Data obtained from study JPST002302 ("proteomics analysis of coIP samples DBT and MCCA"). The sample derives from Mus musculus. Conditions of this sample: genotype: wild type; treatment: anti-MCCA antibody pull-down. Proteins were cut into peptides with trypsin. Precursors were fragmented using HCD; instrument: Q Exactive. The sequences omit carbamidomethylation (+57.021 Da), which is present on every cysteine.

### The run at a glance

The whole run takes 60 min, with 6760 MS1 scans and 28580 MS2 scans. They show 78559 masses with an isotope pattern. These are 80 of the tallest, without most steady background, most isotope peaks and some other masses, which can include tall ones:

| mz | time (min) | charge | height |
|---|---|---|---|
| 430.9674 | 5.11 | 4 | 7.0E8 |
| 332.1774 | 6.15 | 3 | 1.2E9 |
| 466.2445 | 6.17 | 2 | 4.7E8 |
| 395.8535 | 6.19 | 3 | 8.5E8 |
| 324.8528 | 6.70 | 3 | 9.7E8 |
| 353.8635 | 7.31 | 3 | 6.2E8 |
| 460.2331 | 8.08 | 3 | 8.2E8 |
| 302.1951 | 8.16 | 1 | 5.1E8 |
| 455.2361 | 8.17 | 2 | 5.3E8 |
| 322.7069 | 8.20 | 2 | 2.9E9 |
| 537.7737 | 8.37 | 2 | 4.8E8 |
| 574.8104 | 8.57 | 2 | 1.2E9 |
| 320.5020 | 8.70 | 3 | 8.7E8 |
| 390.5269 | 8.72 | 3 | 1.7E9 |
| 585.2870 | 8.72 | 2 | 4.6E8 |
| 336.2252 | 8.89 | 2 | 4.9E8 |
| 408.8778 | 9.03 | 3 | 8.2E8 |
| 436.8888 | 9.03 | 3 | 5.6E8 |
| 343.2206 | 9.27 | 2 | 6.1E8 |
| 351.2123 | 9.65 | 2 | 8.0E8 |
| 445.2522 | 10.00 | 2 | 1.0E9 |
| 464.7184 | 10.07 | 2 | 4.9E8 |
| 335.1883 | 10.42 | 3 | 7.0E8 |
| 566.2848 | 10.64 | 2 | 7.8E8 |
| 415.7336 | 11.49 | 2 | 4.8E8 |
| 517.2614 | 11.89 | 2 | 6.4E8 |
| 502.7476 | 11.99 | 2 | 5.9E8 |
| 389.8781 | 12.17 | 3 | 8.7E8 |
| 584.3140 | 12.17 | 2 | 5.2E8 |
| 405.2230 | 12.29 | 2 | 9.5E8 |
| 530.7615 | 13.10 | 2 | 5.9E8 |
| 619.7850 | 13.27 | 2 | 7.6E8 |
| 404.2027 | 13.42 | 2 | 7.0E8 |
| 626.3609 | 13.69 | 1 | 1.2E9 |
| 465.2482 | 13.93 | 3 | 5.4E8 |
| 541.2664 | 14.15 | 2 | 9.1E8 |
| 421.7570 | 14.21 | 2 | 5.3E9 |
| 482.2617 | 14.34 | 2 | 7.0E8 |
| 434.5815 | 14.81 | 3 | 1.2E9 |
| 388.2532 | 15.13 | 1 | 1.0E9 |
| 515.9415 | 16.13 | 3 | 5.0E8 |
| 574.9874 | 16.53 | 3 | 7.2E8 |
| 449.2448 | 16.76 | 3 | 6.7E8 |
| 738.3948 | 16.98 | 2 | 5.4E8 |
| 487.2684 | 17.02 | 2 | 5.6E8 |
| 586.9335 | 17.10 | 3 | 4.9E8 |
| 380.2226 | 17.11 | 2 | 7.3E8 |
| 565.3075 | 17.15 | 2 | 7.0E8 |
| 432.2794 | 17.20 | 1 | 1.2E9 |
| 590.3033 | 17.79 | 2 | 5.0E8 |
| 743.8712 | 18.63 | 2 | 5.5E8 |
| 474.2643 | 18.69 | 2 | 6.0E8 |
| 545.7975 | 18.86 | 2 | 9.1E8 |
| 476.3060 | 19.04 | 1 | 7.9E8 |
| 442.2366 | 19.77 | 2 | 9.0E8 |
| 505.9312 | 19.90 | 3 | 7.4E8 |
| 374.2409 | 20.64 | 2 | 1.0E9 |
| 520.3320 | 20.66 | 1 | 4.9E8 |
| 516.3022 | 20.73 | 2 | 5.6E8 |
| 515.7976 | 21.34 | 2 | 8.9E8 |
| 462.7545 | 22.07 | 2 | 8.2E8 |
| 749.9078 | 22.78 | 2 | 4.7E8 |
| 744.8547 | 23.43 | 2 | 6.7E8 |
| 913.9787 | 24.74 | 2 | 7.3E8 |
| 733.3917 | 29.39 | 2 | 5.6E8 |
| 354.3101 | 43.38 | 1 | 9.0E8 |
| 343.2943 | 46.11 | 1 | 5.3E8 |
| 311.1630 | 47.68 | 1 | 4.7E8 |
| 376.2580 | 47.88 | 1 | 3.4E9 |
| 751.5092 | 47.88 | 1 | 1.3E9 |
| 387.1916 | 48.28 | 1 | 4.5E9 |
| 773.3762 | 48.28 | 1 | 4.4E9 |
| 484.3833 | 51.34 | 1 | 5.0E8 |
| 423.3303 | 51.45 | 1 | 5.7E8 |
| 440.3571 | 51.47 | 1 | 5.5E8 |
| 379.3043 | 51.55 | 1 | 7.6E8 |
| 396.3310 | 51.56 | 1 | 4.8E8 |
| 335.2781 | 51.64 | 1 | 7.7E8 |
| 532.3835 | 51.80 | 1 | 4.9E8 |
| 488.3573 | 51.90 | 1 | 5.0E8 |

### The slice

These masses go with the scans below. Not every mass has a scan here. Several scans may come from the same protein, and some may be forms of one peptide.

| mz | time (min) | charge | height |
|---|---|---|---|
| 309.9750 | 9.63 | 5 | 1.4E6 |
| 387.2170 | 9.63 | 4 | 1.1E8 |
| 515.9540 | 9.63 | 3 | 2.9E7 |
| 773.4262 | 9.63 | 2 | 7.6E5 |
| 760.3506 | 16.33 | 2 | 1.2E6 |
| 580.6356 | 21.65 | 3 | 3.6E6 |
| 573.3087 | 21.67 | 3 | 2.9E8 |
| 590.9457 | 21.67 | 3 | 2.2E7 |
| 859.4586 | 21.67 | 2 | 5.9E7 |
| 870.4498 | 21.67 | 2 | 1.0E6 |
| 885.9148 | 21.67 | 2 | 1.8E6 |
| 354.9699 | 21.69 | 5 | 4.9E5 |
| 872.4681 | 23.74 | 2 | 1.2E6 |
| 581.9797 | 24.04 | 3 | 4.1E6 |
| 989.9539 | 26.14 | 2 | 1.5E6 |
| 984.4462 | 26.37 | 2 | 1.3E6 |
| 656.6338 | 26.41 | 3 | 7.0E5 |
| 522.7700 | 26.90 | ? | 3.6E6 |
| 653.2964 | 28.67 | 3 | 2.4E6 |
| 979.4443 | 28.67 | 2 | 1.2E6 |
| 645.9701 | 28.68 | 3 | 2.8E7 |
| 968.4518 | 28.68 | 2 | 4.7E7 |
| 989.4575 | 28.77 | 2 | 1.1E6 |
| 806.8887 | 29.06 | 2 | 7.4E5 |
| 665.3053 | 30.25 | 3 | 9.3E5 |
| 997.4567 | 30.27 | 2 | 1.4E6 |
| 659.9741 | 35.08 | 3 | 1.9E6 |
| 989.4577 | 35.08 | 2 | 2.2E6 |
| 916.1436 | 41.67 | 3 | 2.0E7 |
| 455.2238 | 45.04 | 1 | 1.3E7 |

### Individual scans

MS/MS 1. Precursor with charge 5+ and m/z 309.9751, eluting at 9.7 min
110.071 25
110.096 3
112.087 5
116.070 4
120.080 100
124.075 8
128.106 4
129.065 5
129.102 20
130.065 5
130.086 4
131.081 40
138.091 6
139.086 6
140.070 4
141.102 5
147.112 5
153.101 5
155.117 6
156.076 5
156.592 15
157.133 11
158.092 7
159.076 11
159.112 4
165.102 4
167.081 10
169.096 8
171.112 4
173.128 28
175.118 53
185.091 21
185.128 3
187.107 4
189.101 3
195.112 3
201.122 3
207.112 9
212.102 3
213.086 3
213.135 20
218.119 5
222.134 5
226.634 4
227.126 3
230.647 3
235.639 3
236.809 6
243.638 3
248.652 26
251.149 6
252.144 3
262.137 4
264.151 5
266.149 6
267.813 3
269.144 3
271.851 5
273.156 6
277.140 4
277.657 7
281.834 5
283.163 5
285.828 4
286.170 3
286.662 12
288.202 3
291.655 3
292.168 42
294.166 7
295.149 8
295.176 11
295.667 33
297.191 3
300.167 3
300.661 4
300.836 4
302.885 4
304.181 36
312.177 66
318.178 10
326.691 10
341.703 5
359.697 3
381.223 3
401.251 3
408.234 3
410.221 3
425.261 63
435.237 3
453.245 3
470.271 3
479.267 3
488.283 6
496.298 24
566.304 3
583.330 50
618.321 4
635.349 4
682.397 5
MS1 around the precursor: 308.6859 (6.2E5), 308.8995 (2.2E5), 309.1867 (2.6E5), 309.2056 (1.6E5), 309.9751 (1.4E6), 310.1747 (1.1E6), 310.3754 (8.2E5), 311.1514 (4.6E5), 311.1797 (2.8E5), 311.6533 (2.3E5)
First choice: KKGSSFQTVSALHR
ID confidence: almost certain
Alternatives: -
From: Myosin-6 (Myh6, Q02566) (or a close relative)
Assigned peaks: y1 = 175.118; y2 = 312.177; y2 2+ = 156.592; y3 = 425.261; y3 2+ = 213.135; y4 = 496.298; y4 2+ = 248.652; y5 = 583.330; y5 2+ = 292.168; y5 3+ = 195.112; y6 = 682.397; y6 2+ = 341.703; b2 2+ = 129.102; b4 = 401.251; b5 = 488.283; b6 = 635.349; b6 2+ = 318.178; y1-NH3 = 158.092; y2-H2O = 294.166; y2-NH3 = 295.149; y3-NH3 = 408.234; y4-NH3 = 479.267; y5-NH3 = 566.304; y5-H2O 2+ = 283.163; b3-NH3 = 297.191; b5-H2O = 470.271; b5-H2O 2+ = 235.639; b6-NH3 = 618.321; int(SA-CO) = 131.081; int(AL-CO) = 157.133; int(SA) = 159.076; int(VS-CO) = 159.112; int(VS-H2O) = 169.096; int(TV-CO) = 173.128; int(AL) = 185.128; int(VS) = 187.107; int(TV) = 201.122; int(LH) = 251.149; int(KGS) = 273.156; Imm-H = 110.071; Imm-R-NH3 = 112.087; Imm-F = 120.080

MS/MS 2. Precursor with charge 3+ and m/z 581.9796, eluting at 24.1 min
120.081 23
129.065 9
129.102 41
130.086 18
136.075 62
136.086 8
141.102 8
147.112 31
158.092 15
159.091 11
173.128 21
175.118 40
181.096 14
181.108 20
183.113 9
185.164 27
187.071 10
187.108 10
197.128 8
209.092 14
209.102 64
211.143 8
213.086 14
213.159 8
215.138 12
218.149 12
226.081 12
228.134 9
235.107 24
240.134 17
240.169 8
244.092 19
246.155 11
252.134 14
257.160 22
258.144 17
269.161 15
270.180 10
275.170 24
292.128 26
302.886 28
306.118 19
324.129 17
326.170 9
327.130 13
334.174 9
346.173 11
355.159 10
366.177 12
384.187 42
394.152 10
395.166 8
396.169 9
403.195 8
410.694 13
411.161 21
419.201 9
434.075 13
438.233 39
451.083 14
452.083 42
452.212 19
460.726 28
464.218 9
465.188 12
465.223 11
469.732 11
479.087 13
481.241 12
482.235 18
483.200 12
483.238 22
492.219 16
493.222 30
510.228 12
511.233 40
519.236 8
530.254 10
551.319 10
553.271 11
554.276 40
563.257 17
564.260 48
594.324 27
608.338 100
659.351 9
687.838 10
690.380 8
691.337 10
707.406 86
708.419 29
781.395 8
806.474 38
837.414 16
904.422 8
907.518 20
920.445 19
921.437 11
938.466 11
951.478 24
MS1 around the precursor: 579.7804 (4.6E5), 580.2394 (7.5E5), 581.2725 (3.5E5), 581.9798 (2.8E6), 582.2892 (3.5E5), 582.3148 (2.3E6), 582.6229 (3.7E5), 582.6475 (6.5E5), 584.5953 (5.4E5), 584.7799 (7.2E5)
First choice: [+26.0157]-NKDPLNETVVGLYQK
ID confidence: more likely than not
Alternatives: -
From: Myosin-6 (Myh6, Q02566) (or a close relative), if the peptide is right
Assigned peaks: y1 = 147.112; y2 = 275.170; y3 = 438.233; y4 = 551.319; y5 = 608.338; y6 = 707.406; y7 = 806.474; y8 = 907.518; b2 = 269.161; b3 = 384.187; b4 = 481.241; b5 = 594.324; b7 = 837.414; b8 = 938.466; b8 2+ = 469.732; y1-H2O = 129.102; y1-NH3 = 130.086; y2-H2O = 257.160; y2-NH3 = 258.144; y6-NH3 = 690.380; b2-NH3 = 252.134; b3-H2O = 366.177; b4-NH3 = 464.218; b6-NH3 = 691.337; b6-NH3 2+ = 346.173; b7-NH3 2+ = 410.694; b8-H2O = 920.445; b8-NH3 = 921.437; b8-H2O 2+ = 460.726; int(VGL) = 270.180; int(DPL) = 326.170; int(GLY) = 334.174; Imm-Y = 136.075

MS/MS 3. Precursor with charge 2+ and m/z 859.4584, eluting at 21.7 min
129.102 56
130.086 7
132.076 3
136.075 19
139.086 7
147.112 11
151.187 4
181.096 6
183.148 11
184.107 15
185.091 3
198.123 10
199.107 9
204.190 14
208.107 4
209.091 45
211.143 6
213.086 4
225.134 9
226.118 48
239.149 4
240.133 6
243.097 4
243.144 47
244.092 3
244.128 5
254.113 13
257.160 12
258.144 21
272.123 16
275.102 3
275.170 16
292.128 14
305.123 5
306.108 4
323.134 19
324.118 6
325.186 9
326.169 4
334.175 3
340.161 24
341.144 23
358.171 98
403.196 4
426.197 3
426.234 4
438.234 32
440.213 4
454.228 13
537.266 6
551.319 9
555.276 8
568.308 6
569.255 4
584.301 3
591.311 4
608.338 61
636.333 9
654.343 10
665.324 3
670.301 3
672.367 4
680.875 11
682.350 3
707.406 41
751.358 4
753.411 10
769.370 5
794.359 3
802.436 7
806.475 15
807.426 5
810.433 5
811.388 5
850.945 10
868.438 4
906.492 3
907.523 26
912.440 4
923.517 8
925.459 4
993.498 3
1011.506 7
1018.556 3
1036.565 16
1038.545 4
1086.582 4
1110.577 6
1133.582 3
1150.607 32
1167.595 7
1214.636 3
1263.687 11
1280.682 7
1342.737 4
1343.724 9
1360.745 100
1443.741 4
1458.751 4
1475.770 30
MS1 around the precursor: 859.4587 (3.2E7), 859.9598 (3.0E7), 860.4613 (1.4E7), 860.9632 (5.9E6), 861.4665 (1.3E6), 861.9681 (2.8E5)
First choice: NKDPLNETVVGLYQK
ID confidence: almost certain
Alternatives: -
From: Myosin-6 (Myh6, Q02566) (or a close relative)
Assigned peaks: y1 = 147.112; y2 = 275.170; y3 = 438.234; y4 = 551.319; y5 = 608.338; y6 = 707.406; y7 = 806.475; y8 = 907.523; y9 = 1036.565; y10 = 1150.607; y11 = 1263.687; y12 = 1360.745; y12 2+ = 680.875; y13 = 1475.770; y14 2+ = 802.436; b2 = 243.144; b3 = 358.171; b5 = 568.308; b6 = 682.350; b7 = 811.388; b8 = 912.440; b9 = 1011.506; b10 = 1110.577; b11 = 1167.595; b11 2+ = 584.301; b12 = 1280.682; b13 = 1443.741; y1-H2O = 129.102; y1-NH3 = 130.086; y2-H2O = 257.160; y2-NH3 = 258.144; y5-NH3 = 591.311; y9-H2O = 1018.556; y10-NH3 = 1133.582; y12-H2O = 1342.737; y12-NH3 = 1343.724; y12-NH3 2+ = 672.367; y13-NH3 = 1458.751; b2-H2O = 225.134; b2-NH3 = 226.118; b3-H2O = 340.161; b3-NH3 = 341.144; b6-NH3 = 665.324; b7-NH3 = 794.359; b9-H2O = 993.498; p-NH3 2+ = 850.945; int(PL-CO) = 183.148; int(DP-CO) = 185.091; int(PL) = 211.143; int(DP) = 213.086; int(NE) = 244.092; int(KD) = 244.128; int(YQ) = 292.128; int(PLN) = 325.186; int(DPL) = 326.169; int(GLY) = 334.175; int(DPLN) = 440.213; int(PLNE) = 454.228; int(PLNET) = 555.276; int(PLNETV) = 654.343; Imm-Y = 136.075

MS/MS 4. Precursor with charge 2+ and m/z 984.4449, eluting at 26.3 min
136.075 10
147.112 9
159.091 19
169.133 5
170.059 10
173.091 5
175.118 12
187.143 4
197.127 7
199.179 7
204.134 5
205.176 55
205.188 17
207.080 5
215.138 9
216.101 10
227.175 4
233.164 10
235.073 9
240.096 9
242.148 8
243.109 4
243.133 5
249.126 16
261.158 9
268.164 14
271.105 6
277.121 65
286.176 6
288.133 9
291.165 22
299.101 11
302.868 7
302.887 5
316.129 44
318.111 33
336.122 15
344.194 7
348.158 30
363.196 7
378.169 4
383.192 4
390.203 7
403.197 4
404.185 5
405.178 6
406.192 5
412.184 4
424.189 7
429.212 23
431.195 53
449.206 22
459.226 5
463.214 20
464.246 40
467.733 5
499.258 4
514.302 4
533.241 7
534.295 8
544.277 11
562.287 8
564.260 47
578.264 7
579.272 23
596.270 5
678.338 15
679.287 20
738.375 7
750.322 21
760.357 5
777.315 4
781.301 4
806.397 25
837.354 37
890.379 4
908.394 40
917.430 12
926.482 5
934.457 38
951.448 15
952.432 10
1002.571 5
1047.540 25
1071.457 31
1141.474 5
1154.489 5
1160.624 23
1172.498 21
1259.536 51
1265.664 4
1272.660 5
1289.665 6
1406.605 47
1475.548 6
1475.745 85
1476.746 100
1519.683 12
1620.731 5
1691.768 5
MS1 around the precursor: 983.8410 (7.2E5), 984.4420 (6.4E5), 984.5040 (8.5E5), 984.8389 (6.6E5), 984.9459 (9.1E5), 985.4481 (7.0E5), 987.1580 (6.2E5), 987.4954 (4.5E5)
First choice: LM[+31.9898]ATLFSTYASADTGDSGK
ID confidence: highly likely
Alternatives: -
From: Myosin-6 (Myh6, Q02566)
Assigned peaks: y1 = 147.112; y2 = 204.134; y3 = 291.165; y4 = 406.192; y5 = 463.214; y6 = 564.260; y7 = 679.287; y8 = 750.322; y9 = 837.354; y10 = 908.394; y11 = 1071.457; y12 = 1172.498; y13 = 1259.536; y14 = 1406.605; y15 = 1519.683; y16 = 1620.731; y17 = 1691.768; b2 = 277.121; b3 = 348.158; b4 = 449.206; b5 = 562.287; y10-H2O = 890.379; y12-H2O = 1154.489; b4-H2O = 431.195; b5-H2O = 544.277; a2 = 249.126; a5 = 534.295; int(ATL-H2O) = 268.164; int(ATL) = 286.176; int(M[+31.9898]AT-H2O) = 318.111; int(M[+31.9898]AT) = 336.122; Imm-Y = 136.075

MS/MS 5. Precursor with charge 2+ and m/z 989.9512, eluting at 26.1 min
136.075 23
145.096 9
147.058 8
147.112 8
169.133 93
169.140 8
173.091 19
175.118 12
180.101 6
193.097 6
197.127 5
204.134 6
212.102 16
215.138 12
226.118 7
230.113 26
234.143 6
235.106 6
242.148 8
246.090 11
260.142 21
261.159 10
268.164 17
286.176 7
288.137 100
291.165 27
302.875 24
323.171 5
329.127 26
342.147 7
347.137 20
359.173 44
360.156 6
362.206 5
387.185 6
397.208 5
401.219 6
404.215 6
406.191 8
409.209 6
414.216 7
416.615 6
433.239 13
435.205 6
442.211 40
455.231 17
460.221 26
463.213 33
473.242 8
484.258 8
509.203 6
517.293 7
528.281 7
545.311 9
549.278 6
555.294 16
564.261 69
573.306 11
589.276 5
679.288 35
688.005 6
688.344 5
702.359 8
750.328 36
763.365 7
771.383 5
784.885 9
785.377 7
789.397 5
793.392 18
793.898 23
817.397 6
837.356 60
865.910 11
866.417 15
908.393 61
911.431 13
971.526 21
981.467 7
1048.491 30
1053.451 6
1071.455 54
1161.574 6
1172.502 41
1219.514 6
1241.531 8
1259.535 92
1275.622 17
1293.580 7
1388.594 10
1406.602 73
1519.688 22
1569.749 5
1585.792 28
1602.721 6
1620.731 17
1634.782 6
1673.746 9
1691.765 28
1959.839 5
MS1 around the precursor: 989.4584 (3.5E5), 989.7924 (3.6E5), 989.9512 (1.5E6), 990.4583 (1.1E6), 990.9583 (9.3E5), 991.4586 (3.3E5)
Compared with scan 4, the neutral mass is about 11.01 Da heavier. The peaks in common include that scan's y10, y11, y12, y13, y14, y15, y16 and y17. Shifted by that mass: that scan's b2 to 288.137, b3 to 359.173, b4 to 460.221, b5 to 573.306.
First choice: [+43.0058]-LMATLFSTYASADTGDSGK
ID confidence: more likely than not
Alternatives: -
From: Myosin-6 (Myh6, Q02566), if the peptide is right
Assigned peaks: y1 = 147.112; y2 = 204.134; y3 = 291.165; y4 = 406.191; y5 = 463.213; y6 = 564.261; y7 = 679.288; y8 = 750.328; y9 = 837.356; y10 = 908.393; y11 = 1071.455; y12 = 1172.502; y13 = 1259.535; y14 = 1406.602; y15 = 1519.688; y16 = 1620.731; y17 = 1691.765; b2 = 288.137; b3 = 359.173; b4 = 460.221; b5 = 573.306; y11-H2O = 1053.451; y13-H2O = 1241.531; y14-H2O = 1388.594; y16-H2O = 1602.721; y17-H2O = 1673.746; b4-H2O = 442.211; b5-H2O = 555.294; b6-H2O = 702.359; b7-H2O = 789.397; a2 = 260.142; a5 = 545.311; int(AT-CO) = 145.096; int(AT) = 173.091; int(TL-H2O) = 197.127; int(ASA-H2O) = 212.102; int(TL) = 215.138; int(ASA) = 230.113; int(FS) = 235.106; int(LF) = 261.159; int(ATL-H2O) = 268.164; int(ATL) = 286.176; int(TLF) = 362.206; Imm-Y = 136.075

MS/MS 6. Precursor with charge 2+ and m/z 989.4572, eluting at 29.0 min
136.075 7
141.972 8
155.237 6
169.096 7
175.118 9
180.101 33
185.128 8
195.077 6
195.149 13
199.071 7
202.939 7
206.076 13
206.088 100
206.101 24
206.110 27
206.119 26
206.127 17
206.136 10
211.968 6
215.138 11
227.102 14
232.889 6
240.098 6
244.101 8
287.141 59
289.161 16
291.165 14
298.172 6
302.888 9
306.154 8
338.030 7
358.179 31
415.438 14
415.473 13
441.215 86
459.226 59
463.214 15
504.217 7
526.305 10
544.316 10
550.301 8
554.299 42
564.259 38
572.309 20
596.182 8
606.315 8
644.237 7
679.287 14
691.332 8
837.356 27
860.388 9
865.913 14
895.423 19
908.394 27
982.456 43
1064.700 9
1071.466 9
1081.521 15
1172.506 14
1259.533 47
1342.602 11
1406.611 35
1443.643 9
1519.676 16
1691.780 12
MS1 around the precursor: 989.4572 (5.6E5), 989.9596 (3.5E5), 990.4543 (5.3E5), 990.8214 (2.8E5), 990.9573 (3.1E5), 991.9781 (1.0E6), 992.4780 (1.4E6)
Compared with scan 4, the neutral mass is about 10.02 Da heavier. Recurring here: that scan's y7, y9, y10, y12, y13, y14, y15 and y17. Moved by the same mass: scan 4's b2 to 287.141, b3 to 358.179, b4 to 459.226, b5 to 572.309.
First choice: [+42.0106]-LMATLFSTYASADTGDSGK
ID confidence: highly likely
Alternatives: -
From: Myosin-6 (Myh6, Q02566)
Assigned peaks: y3 = 291.165; y5 = 463.214; y6 = 564.259; y7 = 679.287; y9 = 837.356; y10 = 908.394; y12 = 1172.506; y13 = 1259.533; y14 = 1406.611; y15 = 1519.676; y17 = 1691.780; b2 = 287.141; b3 = 358.179; b4 = 459.226; b5 = 572.309; b4-H2O = 441.215; b5-H2O = 554.299; a5 = 544.316; int(TL) = 215.138; Imm-Y = 136.075

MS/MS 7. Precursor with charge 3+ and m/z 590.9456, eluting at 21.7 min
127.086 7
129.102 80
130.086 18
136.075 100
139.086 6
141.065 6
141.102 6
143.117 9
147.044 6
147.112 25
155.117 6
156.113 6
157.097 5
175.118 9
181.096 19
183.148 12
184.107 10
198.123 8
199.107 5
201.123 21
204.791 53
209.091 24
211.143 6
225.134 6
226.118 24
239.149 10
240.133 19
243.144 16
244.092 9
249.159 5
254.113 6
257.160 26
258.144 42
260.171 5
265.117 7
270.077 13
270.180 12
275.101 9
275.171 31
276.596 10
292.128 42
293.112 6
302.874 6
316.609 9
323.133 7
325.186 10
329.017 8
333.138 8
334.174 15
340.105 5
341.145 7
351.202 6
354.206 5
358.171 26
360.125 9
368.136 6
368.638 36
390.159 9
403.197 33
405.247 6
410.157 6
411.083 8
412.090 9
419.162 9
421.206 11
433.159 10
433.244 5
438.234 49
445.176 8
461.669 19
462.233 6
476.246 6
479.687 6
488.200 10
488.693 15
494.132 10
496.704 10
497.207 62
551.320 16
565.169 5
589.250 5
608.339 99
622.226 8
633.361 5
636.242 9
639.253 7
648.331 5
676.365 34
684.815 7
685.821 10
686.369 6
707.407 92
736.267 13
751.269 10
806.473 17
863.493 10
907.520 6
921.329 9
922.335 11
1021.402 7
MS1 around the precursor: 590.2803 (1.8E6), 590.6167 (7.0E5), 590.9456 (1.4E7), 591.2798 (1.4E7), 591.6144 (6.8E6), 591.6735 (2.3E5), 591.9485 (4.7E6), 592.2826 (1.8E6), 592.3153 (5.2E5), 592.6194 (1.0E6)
Compared with scan 3, the neutral mass is about 52.91 Da heavier. Recurring here: that scan's y1, y2, y3, y4, y5, y6, y7 and y8. Moved by the same mass: scan 3's b3 to 411.083.
First choice: NKDPLNETVVGLYQK with an iron(III) ion in place of three protons (+52.911 Da); the site is not settled
ID confidence: highly likely
Alternatives: -
From: Myosin-6 (Myh6, Q02566) (or a close relative)
Assigned peaks: y1 = 147.112; y2 = 275.171; y3 = 438.234; y4 = 551.320; y5 = 608.339; y6 = 707.407; y6 2+ = 354.206; y7 = 806.473; y8 = 907.520; b2 = 243.144; b3 = 411.083; b6 2+ = 368.136; y1-H2O = 129.102; y1-NH3 = 130.086; y2-H2O = 257.160; y2-NH3 = 258.144; y3-NH3 = 421.206; b2-H2O = 225.134; b2-NH3 = 226.118; int(VGL) = 270.180; int(PLN) = 325.186; int(GLY) = 334.174; int(VGLY) = 433.244; int(GLYQ) = 462.233; Imm-Y = 136.075

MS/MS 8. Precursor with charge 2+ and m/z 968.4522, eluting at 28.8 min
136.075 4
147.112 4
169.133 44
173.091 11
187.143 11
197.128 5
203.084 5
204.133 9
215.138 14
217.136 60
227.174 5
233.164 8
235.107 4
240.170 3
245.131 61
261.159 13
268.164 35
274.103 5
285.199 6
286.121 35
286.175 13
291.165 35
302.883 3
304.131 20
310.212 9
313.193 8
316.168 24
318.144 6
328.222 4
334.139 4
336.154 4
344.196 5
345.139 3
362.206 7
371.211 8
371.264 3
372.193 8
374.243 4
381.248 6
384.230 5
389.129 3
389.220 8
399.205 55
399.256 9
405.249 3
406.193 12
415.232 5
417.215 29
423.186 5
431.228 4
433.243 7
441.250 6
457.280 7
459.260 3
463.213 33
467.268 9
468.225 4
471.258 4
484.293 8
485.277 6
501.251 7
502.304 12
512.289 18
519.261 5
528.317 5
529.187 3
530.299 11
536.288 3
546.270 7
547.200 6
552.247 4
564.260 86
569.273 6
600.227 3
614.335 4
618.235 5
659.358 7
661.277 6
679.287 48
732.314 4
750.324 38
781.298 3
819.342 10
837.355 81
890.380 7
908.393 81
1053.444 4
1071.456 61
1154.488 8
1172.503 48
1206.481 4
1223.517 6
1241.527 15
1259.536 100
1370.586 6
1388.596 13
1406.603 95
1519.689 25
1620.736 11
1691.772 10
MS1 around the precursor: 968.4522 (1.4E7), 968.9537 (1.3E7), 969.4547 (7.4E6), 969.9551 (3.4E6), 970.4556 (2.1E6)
Against scan 4, this peptide measures about 31.99 Da lighter. The peaks in common include scan 4's y10, y11, y12, y13, y14, y15, y16 and y17. Moved by the same mass: scan 4's b2 to 245.131, b3 to 316.168, b4 to 417.215, b5 to 530.299.
First choice: LMATLFSTYASADTGDSGK
ID confidence: almost certain
Alternatives: -
From: Myosin-6 (Myh6, Q02566)
Assigned peaks: y1 = 147.112; y2 = 204.133; y3 = 291.165; y4 = 406.193; y5 = 463.213; y6 = 564.260; y7 = 679.287; y8 = 750.324; y9 = 837.355; y10 = 908.393; y11 = 1071.456; y12 = 1172.503; y13 = 1259.536; y14 = 1406.603; y15 = 1519.689; y16 = 1620.736; y17 = 1691.772; b2 = 245.131; b3 = 316.168; b4 = 417.215; b5 = 530.299; y7-H2O = 661.277; y8-H2O = 732.314; y9-H2O = 819.342; y10-H2O = 890.380; y11-H2O = 1053.444; y12-H2O = 1154.488; y13-H2O = 1241.527; y14-H2O = 1388.596; b4-H2O = 399.205; b5-H2O = 512.289; b6-H2O = 659.358; a2 = 217.136; a4 = 389.220; a5 = 502.304; int(AT) = 173.091; int(TL-CO) = 187.143; int(TL-H2O) = 197.128; int(MA) = 203.084; int(TL) = 215.138; int(LF-CO) = 233.164; int(FS) = 235.107; int(LF) = 261.159; int(ATL-H2O) = 268.164; int(SAD) = 274.103; int(MAT-H2O) = 286.121; int(ATL) = 286.175; int(MAT) = 304.131; int(FST-H2O) = 318.144; int(FST) = 336.154; int(TLF-H2O) = 344.196; int(ASAD) = 345.139; int(TLF) = 362.206; int(DTGD) = 389.129; int(STYA) = 423.186; int(ATLF) = 433.243; Imm-Y = 136.075

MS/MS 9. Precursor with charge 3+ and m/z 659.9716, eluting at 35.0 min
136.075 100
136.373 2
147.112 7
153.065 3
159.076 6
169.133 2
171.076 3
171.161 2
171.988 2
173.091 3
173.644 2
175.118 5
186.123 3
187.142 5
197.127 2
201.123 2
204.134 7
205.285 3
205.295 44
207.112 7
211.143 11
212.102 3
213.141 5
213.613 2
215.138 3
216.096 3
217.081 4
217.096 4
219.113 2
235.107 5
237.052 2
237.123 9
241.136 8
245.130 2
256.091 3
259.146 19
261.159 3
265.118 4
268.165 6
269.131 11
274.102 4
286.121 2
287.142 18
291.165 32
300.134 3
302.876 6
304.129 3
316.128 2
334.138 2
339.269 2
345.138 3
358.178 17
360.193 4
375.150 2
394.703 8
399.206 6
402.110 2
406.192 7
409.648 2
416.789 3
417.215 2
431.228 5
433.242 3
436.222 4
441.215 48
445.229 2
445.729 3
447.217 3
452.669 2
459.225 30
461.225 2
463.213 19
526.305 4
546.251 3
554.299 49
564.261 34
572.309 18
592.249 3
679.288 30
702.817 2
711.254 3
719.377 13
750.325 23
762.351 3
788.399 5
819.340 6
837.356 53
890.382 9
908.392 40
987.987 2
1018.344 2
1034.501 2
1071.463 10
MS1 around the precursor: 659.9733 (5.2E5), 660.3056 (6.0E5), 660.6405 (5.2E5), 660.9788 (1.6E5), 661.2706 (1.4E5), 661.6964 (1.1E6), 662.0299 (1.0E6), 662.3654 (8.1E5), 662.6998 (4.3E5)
The same neutral mass as scan 6, at another charge, but 6 min later. The peaks in common include scan 6's b4, b5, y3, y5, y6, y7, y9 and y10.
First choice: [+42.0106]-LMATLFSTYASADTGDSGK
ID confidence: highly likely
Alternatives: -
From: Myosin-6 (Myh6, Q02566)
Assigned peaks: y1 = 147.112; y2 = 204.134; y3 = 291.165; y4 = 406.192; y5 = 463.213; y6 = 564.261; y7 = 679.288; y8 = 750.325; y9 = 837.356; y10 = 908.392; y11 = 1071.463; b2 = 287.142; b3 = 358.178; b4 = 459.225; b5 = 572.309; b6 = 719.377; y2-H2O = 186.123; y6-H2O = 546.251; y9-H2O = 819.340; y10-H2O = 890.382; b2-H2O = 269.131; b4-H2O = 441.215; b5-H2O = 554.299; b7-H2O = 788.399; a2 = 259.146; a4 = 431.228; int(AS) = 159.076; int(AT) = 173.091; int(TL-CO) = 187.142; int(TL-H2O) = 197.127; int(FS-CO) = 207.112; int(TL) = 215.138; int(DT) = 217.081; int(FS-H2O) = 217.096; int(FS) = 235.107; int(TY-CO) = 237.123; int(SAD-H2O) = 256.091; int(LF) = 261.159; int(TY) = 265.118; int(SAD) = 274.102; int(MAT-H2O) = 286.121; int(MAT) = 304.129; int(ASAD) = 345.138; int(SADT) = 375.150; int(MATL) = 417.215; int(ATLF) = 433.242; Imm-Y = 136.075

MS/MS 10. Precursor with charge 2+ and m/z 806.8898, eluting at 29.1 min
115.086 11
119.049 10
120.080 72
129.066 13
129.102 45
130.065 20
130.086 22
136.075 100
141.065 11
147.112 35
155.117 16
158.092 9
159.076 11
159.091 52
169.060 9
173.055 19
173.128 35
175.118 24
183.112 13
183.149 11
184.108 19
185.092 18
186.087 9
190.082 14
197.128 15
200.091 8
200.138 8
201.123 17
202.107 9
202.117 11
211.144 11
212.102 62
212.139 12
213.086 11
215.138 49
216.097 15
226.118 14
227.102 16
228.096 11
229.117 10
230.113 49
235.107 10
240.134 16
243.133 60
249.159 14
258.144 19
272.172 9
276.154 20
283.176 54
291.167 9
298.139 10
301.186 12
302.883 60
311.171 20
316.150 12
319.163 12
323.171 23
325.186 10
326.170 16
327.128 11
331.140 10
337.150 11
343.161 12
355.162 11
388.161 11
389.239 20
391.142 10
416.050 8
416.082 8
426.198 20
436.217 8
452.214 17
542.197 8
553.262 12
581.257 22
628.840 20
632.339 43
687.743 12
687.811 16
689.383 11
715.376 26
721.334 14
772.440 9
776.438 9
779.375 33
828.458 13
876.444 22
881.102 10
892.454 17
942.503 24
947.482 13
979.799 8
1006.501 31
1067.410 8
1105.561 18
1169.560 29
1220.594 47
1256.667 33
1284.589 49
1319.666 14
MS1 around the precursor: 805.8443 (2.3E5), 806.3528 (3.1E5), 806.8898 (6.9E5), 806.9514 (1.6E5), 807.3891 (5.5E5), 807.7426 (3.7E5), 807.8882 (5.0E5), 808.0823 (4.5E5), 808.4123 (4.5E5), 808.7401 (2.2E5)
First choice: AGTVDYNIM[+15.9949]GWLEK
ID confidence: almost certain
Alternatives: -
From: Myosin-6 (Myh6, Q02566)
Assigned peaks: y1 = 147.112; y2 = 276.154; y3 = 389.239; y5 = 632.339; y6 = 779.375; y7 = 892.454; y8 = 1006.501; y9 = 1169.560; y10 = 1284.589; b2 = 129.066; b3 = 230.113; y1-H2O = 129.102; y1-NH3 = 130.086; y2-H2O = 258.144; y6-CH4SO = 715.376; y7-CH4SO = 828.458; y8-CH4SO = 942.503; y9-CH4SO = 1105.561; y10-CH4SO = 1220.594; y11-CH4SO = 1319.666; b3-H2O = 212.102; b4-H2O = 311.171; b5-H2O = 426.198; a3 = 202.117; int(TVD-H2O) = 298.139; int(TVD) = 316.150; int(M[+15.9949]GW) = 391.142; Imm-Y = 136.075; Imm-W = 159.091

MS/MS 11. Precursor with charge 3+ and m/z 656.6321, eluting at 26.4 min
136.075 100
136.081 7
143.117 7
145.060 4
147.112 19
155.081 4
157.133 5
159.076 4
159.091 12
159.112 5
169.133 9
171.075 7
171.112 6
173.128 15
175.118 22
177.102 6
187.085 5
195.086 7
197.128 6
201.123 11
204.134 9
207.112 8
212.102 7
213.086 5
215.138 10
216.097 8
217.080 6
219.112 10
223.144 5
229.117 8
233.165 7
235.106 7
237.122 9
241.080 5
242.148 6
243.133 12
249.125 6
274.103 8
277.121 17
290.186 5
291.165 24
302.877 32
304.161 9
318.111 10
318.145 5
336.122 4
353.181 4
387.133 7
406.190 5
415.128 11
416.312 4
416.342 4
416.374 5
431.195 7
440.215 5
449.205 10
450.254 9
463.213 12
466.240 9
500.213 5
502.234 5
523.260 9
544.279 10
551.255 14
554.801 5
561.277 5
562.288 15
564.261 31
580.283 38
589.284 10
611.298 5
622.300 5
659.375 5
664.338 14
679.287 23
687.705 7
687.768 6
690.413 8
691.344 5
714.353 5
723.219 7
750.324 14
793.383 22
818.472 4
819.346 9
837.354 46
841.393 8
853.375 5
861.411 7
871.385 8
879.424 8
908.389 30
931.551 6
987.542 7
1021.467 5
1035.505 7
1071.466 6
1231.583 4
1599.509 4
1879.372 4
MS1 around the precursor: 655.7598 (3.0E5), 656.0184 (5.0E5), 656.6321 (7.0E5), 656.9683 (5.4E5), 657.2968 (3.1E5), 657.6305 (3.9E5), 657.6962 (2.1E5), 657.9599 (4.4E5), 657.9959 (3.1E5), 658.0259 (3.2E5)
Same neutral mass as scan 4, at another charge and at about the same time. Recurring here: scan 4's y3, y4, y5, y6, y7, y8, y9 and y10.
First choice: LM[+31.9898]ATLFSTYASADTGDSGK
ID confidence: highly likely
Alternatives: -
From: Myosin-6 (Myh6, Q02566)
Assigned peaks: y1 = 147.112; y2 = 204.134; y3 = 291.165; y4 = 406.190; y5 = 463.213; y6 = 564.261; y7 = 679.287; y8 = 750.324; y9 = 837.354; y10 = 908.389; b2 = 277.121; b4 = 449.205; b5 = 562.288; y4-NH3 2+ = 195.086; y9-H2O = 819.346; b4-H2O = 431.195; b5-H2O = 544.279; b6-H2O = 691.344; b8-H2O = 879.424; a2 = 249.125; int(SAD) = 274.103; int(M[+31.9898]AT-H2O) = 318.111; int(M[+31.9898]AT) = 336.122; Imm-Y = 136.075

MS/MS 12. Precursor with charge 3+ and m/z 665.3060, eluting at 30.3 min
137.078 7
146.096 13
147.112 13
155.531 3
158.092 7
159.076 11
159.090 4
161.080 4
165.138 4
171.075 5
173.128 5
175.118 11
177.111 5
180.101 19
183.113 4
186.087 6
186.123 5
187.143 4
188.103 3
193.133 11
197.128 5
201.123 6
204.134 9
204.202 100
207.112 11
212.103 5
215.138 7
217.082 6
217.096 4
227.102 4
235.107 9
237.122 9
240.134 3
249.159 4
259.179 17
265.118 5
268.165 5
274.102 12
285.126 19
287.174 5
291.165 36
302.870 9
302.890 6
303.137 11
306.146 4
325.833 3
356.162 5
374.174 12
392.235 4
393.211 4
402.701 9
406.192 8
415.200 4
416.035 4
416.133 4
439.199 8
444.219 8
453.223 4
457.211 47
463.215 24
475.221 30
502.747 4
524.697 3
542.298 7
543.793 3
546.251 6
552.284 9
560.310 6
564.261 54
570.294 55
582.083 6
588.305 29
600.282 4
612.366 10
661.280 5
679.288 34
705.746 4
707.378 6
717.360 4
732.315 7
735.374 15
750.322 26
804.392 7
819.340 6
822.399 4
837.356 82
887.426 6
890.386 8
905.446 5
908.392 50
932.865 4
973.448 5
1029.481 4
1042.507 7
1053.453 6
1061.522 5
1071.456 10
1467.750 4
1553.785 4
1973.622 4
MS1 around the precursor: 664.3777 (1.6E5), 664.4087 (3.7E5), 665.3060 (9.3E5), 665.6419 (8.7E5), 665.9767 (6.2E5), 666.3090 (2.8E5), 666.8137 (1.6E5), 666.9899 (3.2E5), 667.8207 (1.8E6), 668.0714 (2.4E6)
Against scan 6, this peptide measures about 16.00 Da heavier. Shared peaks include scan 6's y3, y5, y6, y7, y9 and y10. Moved by the same mass: scan 6's b2 to 303.137, b3 to 374.174, b4 to 475.221, b5 to 588.305.
First choice: [+42.0106]-LM[+15.9949]ATLFSTYASADTGDSGK
ID confidence: highly likely
Alternatives: -
From: Myosin-6 (Myh6, Q02566)
Assigned peaks: y1 = 147.112; y2 = 204.134; y3 = 291.165; y4 = 406.192; y5 = 463.215; y6 = 564.261; y7 = 679.288; y8 = 750.322; y9 = 837.356; y10 = 908.392; y11 = 1071.456; b2 = 303.137; b3 = 374.174; b4 = 475.221; b5 = 588.305; b6 = 735.374; b7 = 822.399; y2-H2O = 186.123; y6-H2O = 546.251; y7-H2O = 661.280; y8-H2O = 732.315; y9-H2O = 819.340; y10-H2O = 890.386; y11-H2O = 1053.453; b2-H2O = 285.126; b3-H2O = 356.162; b4-H2O = 457.211; b5-H2O = 570.294; b6-H2O = 717.360; b7-H2O = 804.392; b8-H2O = 905.446; a5 = 560.310; a6 = 707.378; int(AS) = 159.076; int(TL-CO) = 187.143; int(TL-H2O) = 197.128; int(FS-CO) = 207.112; int(TL) = 215.138; int(DT) = 217.082; int(FS-H2O) = 217.096; int(FS) = 235.107; int(TY-CO) = 237.122; int(TY) = 265.118; int(SAD) = 274.102

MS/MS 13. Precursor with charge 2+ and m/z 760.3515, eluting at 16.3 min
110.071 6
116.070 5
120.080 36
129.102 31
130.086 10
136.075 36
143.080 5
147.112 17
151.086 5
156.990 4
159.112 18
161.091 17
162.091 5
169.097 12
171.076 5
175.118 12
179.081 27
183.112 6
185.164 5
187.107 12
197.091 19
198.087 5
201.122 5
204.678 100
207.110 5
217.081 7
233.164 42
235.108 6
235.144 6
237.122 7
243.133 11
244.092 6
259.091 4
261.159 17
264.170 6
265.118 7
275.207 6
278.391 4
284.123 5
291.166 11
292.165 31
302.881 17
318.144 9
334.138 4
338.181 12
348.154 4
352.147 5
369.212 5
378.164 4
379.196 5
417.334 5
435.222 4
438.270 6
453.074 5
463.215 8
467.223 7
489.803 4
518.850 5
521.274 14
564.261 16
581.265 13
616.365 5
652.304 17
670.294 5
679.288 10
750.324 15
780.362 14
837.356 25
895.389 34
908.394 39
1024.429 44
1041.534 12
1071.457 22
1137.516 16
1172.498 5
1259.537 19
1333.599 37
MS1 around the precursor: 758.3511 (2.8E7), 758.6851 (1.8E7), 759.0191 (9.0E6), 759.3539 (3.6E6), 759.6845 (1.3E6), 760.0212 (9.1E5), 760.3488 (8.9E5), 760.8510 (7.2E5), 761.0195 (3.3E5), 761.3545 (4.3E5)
Against scan 8, this peptide measures about 416.20 Da lighter. The peaks in common include that scan's y6, y7, y8, y9, y10, y11, y12 and y13.
First choice: LFSTYASADTGDSGK
ID confidence: almost certain
Alternatives: -
From: Myosin-6 (Myh6, Q02566)
Assigned peaks: y1 = 147.112; y3 = 291.166; y5 = 463.215; y6 = 564.261; y7 = 679.288; y8 = 750.324; y9 = 837.356; y10 = 908.394; y11 = 1071.457; y12 = 1172.498; y13 = 1259.537; b2 = 261.159; y1-H2O = 129.102; y1-NH3 = 130.086; y2-NH3 = 187.107; a2 = 233.164; int(STY-H2O) = 334.138; int(STY) = 352.147; Imm-F = 120.080; Imm-Y = 136.075

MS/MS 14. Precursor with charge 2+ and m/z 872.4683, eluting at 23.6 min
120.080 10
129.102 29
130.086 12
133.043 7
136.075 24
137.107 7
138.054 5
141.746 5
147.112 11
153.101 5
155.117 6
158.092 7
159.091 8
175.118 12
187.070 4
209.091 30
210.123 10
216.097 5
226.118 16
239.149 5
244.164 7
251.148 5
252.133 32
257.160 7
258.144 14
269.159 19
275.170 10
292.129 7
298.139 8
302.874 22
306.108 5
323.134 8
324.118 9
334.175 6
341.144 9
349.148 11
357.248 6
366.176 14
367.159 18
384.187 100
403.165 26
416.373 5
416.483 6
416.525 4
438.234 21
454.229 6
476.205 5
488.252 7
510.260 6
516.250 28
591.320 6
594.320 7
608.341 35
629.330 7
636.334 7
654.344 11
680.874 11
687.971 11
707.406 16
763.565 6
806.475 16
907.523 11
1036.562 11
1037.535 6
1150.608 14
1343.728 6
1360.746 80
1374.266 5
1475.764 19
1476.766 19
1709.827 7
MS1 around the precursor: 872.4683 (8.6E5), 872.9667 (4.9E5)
Against scan 3, this peptide measures about 26.02 Da heavier. Shared peaks include that scan's y6, y7, y8, y9, y10, y12, y12 2+ and y13. Moved by the same mass: that scan's b2 to 269.159, b3 to 384.187, b5 to 594.320, b9 to 1037.535.
First choice: [+26.0157]-NKDPLNETVVGLYQK
ID confidence: highly likely
Alternatives: -
From: Myosin-6 (Myh6, Q02566) (or a close relative)
Assigned peaks: y1 = 147.112; y2 = 275.170; y3 = 438.234; y5 = 608.341; y6 = 707.406; y7 = 806.475; y8 = 907.523; y9 = 1036.562; y10 = 1150.608; y12 = 1360.746; y12 2+ = 680.874; y13 = 1475.764; b2 = 269.159; b3 = 384.187; b5 = 594.320; b9 = 1037.535; y1-H2O = 129.102; y1-NH3 = 130.086; y2-H2O = 257.160; y2-NH3 = 258.144; y5-NH3 = 591.320; y12-NH3 = 1343.728; b2-H2O = 251.148; b2-NH3 = 252.133; b3-H2O = 366.176; b3-NH3 = 367.159; b9-H2O 2+ = 510.260; int(YQ) = 292.129; int(GLY) = 334.175; int(PLNE) = 454.229; int(PLNETV) = 654.344; Imm-Y = 136.075; y13 M+1 = 1476.766

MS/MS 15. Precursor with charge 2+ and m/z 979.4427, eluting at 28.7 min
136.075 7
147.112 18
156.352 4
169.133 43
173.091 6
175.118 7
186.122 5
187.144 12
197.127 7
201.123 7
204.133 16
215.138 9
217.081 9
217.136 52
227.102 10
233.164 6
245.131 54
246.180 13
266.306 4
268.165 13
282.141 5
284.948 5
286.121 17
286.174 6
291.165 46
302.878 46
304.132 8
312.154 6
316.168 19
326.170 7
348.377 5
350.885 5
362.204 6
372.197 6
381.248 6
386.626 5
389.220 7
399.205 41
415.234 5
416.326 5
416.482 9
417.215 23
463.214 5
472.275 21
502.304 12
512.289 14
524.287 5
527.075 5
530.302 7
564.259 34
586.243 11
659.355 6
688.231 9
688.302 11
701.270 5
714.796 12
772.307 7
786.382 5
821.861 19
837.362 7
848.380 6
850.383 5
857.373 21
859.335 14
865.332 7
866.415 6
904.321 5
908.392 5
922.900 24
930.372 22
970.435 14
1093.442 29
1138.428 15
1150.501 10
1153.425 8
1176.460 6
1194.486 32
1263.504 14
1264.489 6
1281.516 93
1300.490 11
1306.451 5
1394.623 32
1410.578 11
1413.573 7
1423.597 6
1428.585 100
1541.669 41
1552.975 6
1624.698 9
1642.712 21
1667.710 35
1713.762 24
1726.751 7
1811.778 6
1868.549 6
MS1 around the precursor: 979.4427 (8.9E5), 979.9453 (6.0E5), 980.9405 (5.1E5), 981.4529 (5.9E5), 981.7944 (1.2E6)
Relative to scan 8, the neutral mass is about 21.98 Da heavier. Shared peaks include that scan's b3, b4, b5, y1, y2, y3, y5 and y6. Moved by the same mass: scan 8's y7 to 701.270, y8 to 772.307, y9 to 859.335, y10 to 930.372, y11 to 1093.442.
First choice: LMATLFSTYASADTGDSGK, carrying a sodium ion in place of a proton (+21.982 Da) at an undetermined site
ID confidence: highly likely
Alternatives: -
From: Myosin-6 (Myh6, Q02566)
Assigned peaks: y1 = 147.112; y2 = 204.133; y3 = 291.165; y5 = 463.214; y6 = 564.259; y7 = 701.270; y8 = 772.307; y9 = 859.335; y10 = 930.372; y11 = 1093.442; y12 = 1194.486; y13 = 1281.516; y14 = 1428.585; y14 2+ = 714.796; y15 = 1541.669; y16 = 1642.712; y16 2+ = 821.861; y17 = 1713.762; y17 2+ = 857.373; y18 2+ = 922.900; b2 = 245.131; b3 = 316.168; b4 = 417.215; b5 = 530.302; b13 = 1394.623; b16 = 1667.710; b18 = 1811.778; y2-H2O = 186.122; y13-H2O = 1263.504; y13-NH3 = 1264.489; y14-H2O = 1410.578; y16-H2O = 1624.698; y17-H2O 2+ = 848.380; b4-H2O = 399.205; b5-H2O = 512.289; b6-H2O = 659.355; a2 = 217.136; a4 = 389.220; a5 = 502.304; p-H2O 2+ = 970.435; int(AT) = 173.091; int(TL-CO) = 187.144; int(TL-H2O) = 197.127; int(TL) = 215.138; int(ATL-H2O) = 268.165; int(MAT-H2O) = 286.121; int(ATL) = 286.174; int(MAT) = 304.132; int(TLF) = 362.204; Imm-Y = 136.075

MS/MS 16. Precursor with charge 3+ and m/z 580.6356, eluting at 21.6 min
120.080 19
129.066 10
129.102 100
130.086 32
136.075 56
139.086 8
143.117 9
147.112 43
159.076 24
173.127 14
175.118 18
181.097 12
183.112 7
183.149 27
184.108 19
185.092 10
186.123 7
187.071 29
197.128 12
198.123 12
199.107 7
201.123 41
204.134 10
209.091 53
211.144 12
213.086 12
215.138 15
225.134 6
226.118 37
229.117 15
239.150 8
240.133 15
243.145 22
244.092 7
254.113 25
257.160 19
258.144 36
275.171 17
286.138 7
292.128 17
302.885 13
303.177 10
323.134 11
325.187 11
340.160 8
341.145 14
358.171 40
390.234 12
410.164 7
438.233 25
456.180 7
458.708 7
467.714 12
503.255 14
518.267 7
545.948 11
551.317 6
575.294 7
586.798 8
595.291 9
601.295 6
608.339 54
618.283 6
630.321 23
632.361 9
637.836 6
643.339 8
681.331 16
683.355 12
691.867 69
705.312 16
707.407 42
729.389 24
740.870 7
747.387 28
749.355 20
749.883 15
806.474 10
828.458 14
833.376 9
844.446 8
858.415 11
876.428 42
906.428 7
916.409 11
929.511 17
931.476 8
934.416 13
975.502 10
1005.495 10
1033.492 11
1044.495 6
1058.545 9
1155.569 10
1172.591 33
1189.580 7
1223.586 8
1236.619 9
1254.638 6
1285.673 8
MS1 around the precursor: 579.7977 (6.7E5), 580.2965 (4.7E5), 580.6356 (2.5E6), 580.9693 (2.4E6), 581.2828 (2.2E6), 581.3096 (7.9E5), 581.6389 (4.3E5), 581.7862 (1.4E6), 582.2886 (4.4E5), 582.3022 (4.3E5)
Relative to scan 3, the neutral mass is about 21.98 Da heavier. Recurring here: scan 3's b3, y1, y2, y3, y4, y5, y6 and y7. Shifted by that mass, divided by the ion's charge: scan 3's b7 to 833.376, b8 to 934.416, b9 to 1033.492, b11 to 1189.580, b11 2+ to 595.291.
First choice: NKDPLNETVVGLYQK with a sodium ion in place of a proton (+21.982 Da); the site is not settled
ID confidence: highly likely
Alternatives: -
From: Myosin-6 (Myh6, Q02566) (or a close relative)
Assigned peaks: y1 = 147.112; y2 = 275.171; y3 = 438.233; y4 = 551.317; y5 = 608.339; y6 = 707.407; y7 = 806.474; y9 = 1058.545; y10 = 1172.591; y10 2+ = 586.798; y11 = 1285.673; y11 2+ = 643.339; y12 2+ = 691.867; b2 = 243.145; b3 = 358.171; b7 = 833.376; b8 = 934.416; b8 2+ = 467.714; b9 = 1033.492; b11 = 1189.580; b11 2+ = 595.291; y1-H2O = 129.102; y1-NH3 = 130.086; y2-H2O = 257.160; y2-NH3 = 258.144; y10-NH3 = 1155.569; y12-NH3 2+ = 683.355; y13-NH3 2+ = 740.870; b2-H2O = 225.134; b2-NH3 = 226.118; b3-H2O = 340.160; b3-NH3 = 341.145; b8-H2O = 916.409; b8-H2O 2+ = 458.708; a8 = 906.428; a9 = 1005.495; int(PLN) = 325.187; Imm-Y = 136.075

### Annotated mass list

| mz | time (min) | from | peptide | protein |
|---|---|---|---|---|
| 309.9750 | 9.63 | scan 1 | KKGSSFQTVSALHR | Myh6 (or a close relative) |
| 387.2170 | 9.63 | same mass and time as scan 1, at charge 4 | KKGSSFQTVSALHR | Myh6 (or a close relative) |
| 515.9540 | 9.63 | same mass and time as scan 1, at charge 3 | KKGSSFQTVSALHR | Myh6 (or a close relative) |
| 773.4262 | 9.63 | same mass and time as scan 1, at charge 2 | KKGSSFQTVSALHR | Myh6 (or a close relative) |
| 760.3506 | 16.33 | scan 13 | LFSTYASADTGDSGK | Myh6 |
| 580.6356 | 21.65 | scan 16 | NKDPLNETVVGLYQK with a sodium ion in place of a proton (+21.982 Da); the site is not settled | Myh6 (or a close relative) |
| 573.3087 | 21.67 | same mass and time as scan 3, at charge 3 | NKDPLNETVVGLYQK | Myh6 (or a close relative) |
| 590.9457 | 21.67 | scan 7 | NKDPLNETVVGLYQK and an iron(III) ion in place of three protons (+52.911 Da), position not fixed by the fragments | Myh6 (or a close relative) |
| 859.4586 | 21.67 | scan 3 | NKDPLNETVVGLYQK | Myh6 (or a close relative) |
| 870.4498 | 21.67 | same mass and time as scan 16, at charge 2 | NKDPLNETVVGLYQK with a sodium ion in place of a proton (+21.982 Da); the site is not settled | Myh6 (or a close relative) |
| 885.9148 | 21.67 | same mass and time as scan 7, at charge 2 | NKDPLNETVVGLYQK with an iron(III) ion in place of three protons (+52.911 Da); the site is not settled | Myh6 (or a close relative) |
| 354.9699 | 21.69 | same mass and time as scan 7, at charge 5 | NKDPLNETVVGLYQK and an iron(III) ion in place of three protons (+52.911 Da), position not fixed by the fragments | Myh6 (or a close relative) |
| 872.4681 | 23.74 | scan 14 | [+26.0157]-NKDPLNETVVGLYQK | Myh6 (or a close relative) |
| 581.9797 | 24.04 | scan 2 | [+26.0157]-NKDPLNETVVGLYQK (uncertain) | Myh6 (or a close relative), if the peptide is right |
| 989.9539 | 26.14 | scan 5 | [+43.0058]-LMATLFSTYASADTGDSGK (uncertain) | Myh6, if the peptide is right |
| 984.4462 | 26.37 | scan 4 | LM[+31.9898]ATLFSTYASADTGDSGK | Myh6 |
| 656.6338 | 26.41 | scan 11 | LM[+31.9898]ATLFSTYASADTGDSGK | Myh6 |
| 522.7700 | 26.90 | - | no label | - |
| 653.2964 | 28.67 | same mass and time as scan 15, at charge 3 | LMATLFSTYASADTGDSGK and a sodium ion in place of a proton (+21.982 Da), position not fixed by the fragments | Myh6 |
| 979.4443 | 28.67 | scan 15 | LMATLFSTYASADTGDSGK + a sodium ion in place of a proton (+21.982 Da) (site open) | Myh6 |
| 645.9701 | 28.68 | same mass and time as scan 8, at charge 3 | LMATLFSTYASADTGDSGK | Myh6 |
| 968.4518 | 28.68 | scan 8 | LMATLFSTYASADTGDSGK | Myh6 |
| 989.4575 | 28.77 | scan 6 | [+42.0106]-LMATLFSTYASADTGDSGK | Myh6 |
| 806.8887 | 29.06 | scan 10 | AGTVDYNIM[+15.9949]GWLEK | Myh6 |
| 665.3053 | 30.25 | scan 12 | [+42.0106]-LM[+15.9949]ATLFSTYASADTGDSGK | Myh6 |
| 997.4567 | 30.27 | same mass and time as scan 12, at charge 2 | [+42.0106]-LM[+15.9949]ATLFSTYASADTGDSGK | Myh6 |
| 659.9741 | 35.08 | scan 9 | [+42.0106]-LMATLFSTYASADTGDSGK | Myh6 |
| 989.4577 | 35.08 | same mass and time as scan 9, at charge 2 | [+42.0106]-LMATLFSTYASADTGDSGK | Myh6 |
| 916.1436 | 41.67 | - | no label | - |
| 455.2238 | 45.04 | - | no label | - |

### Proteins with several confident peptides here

- Scans 1, 3, 4, 6, 7, 8, 9, 10, 11, 12, 13, 14, 15 and 16: 5 peptides of Myosin-6 (Myh6, Q02566). These scans cover residues 584-612, 617-635 and 641-654 of its 1938 residues. 2 of the peptides could also come from a close relative. Scans 2 and 5 may belong here too.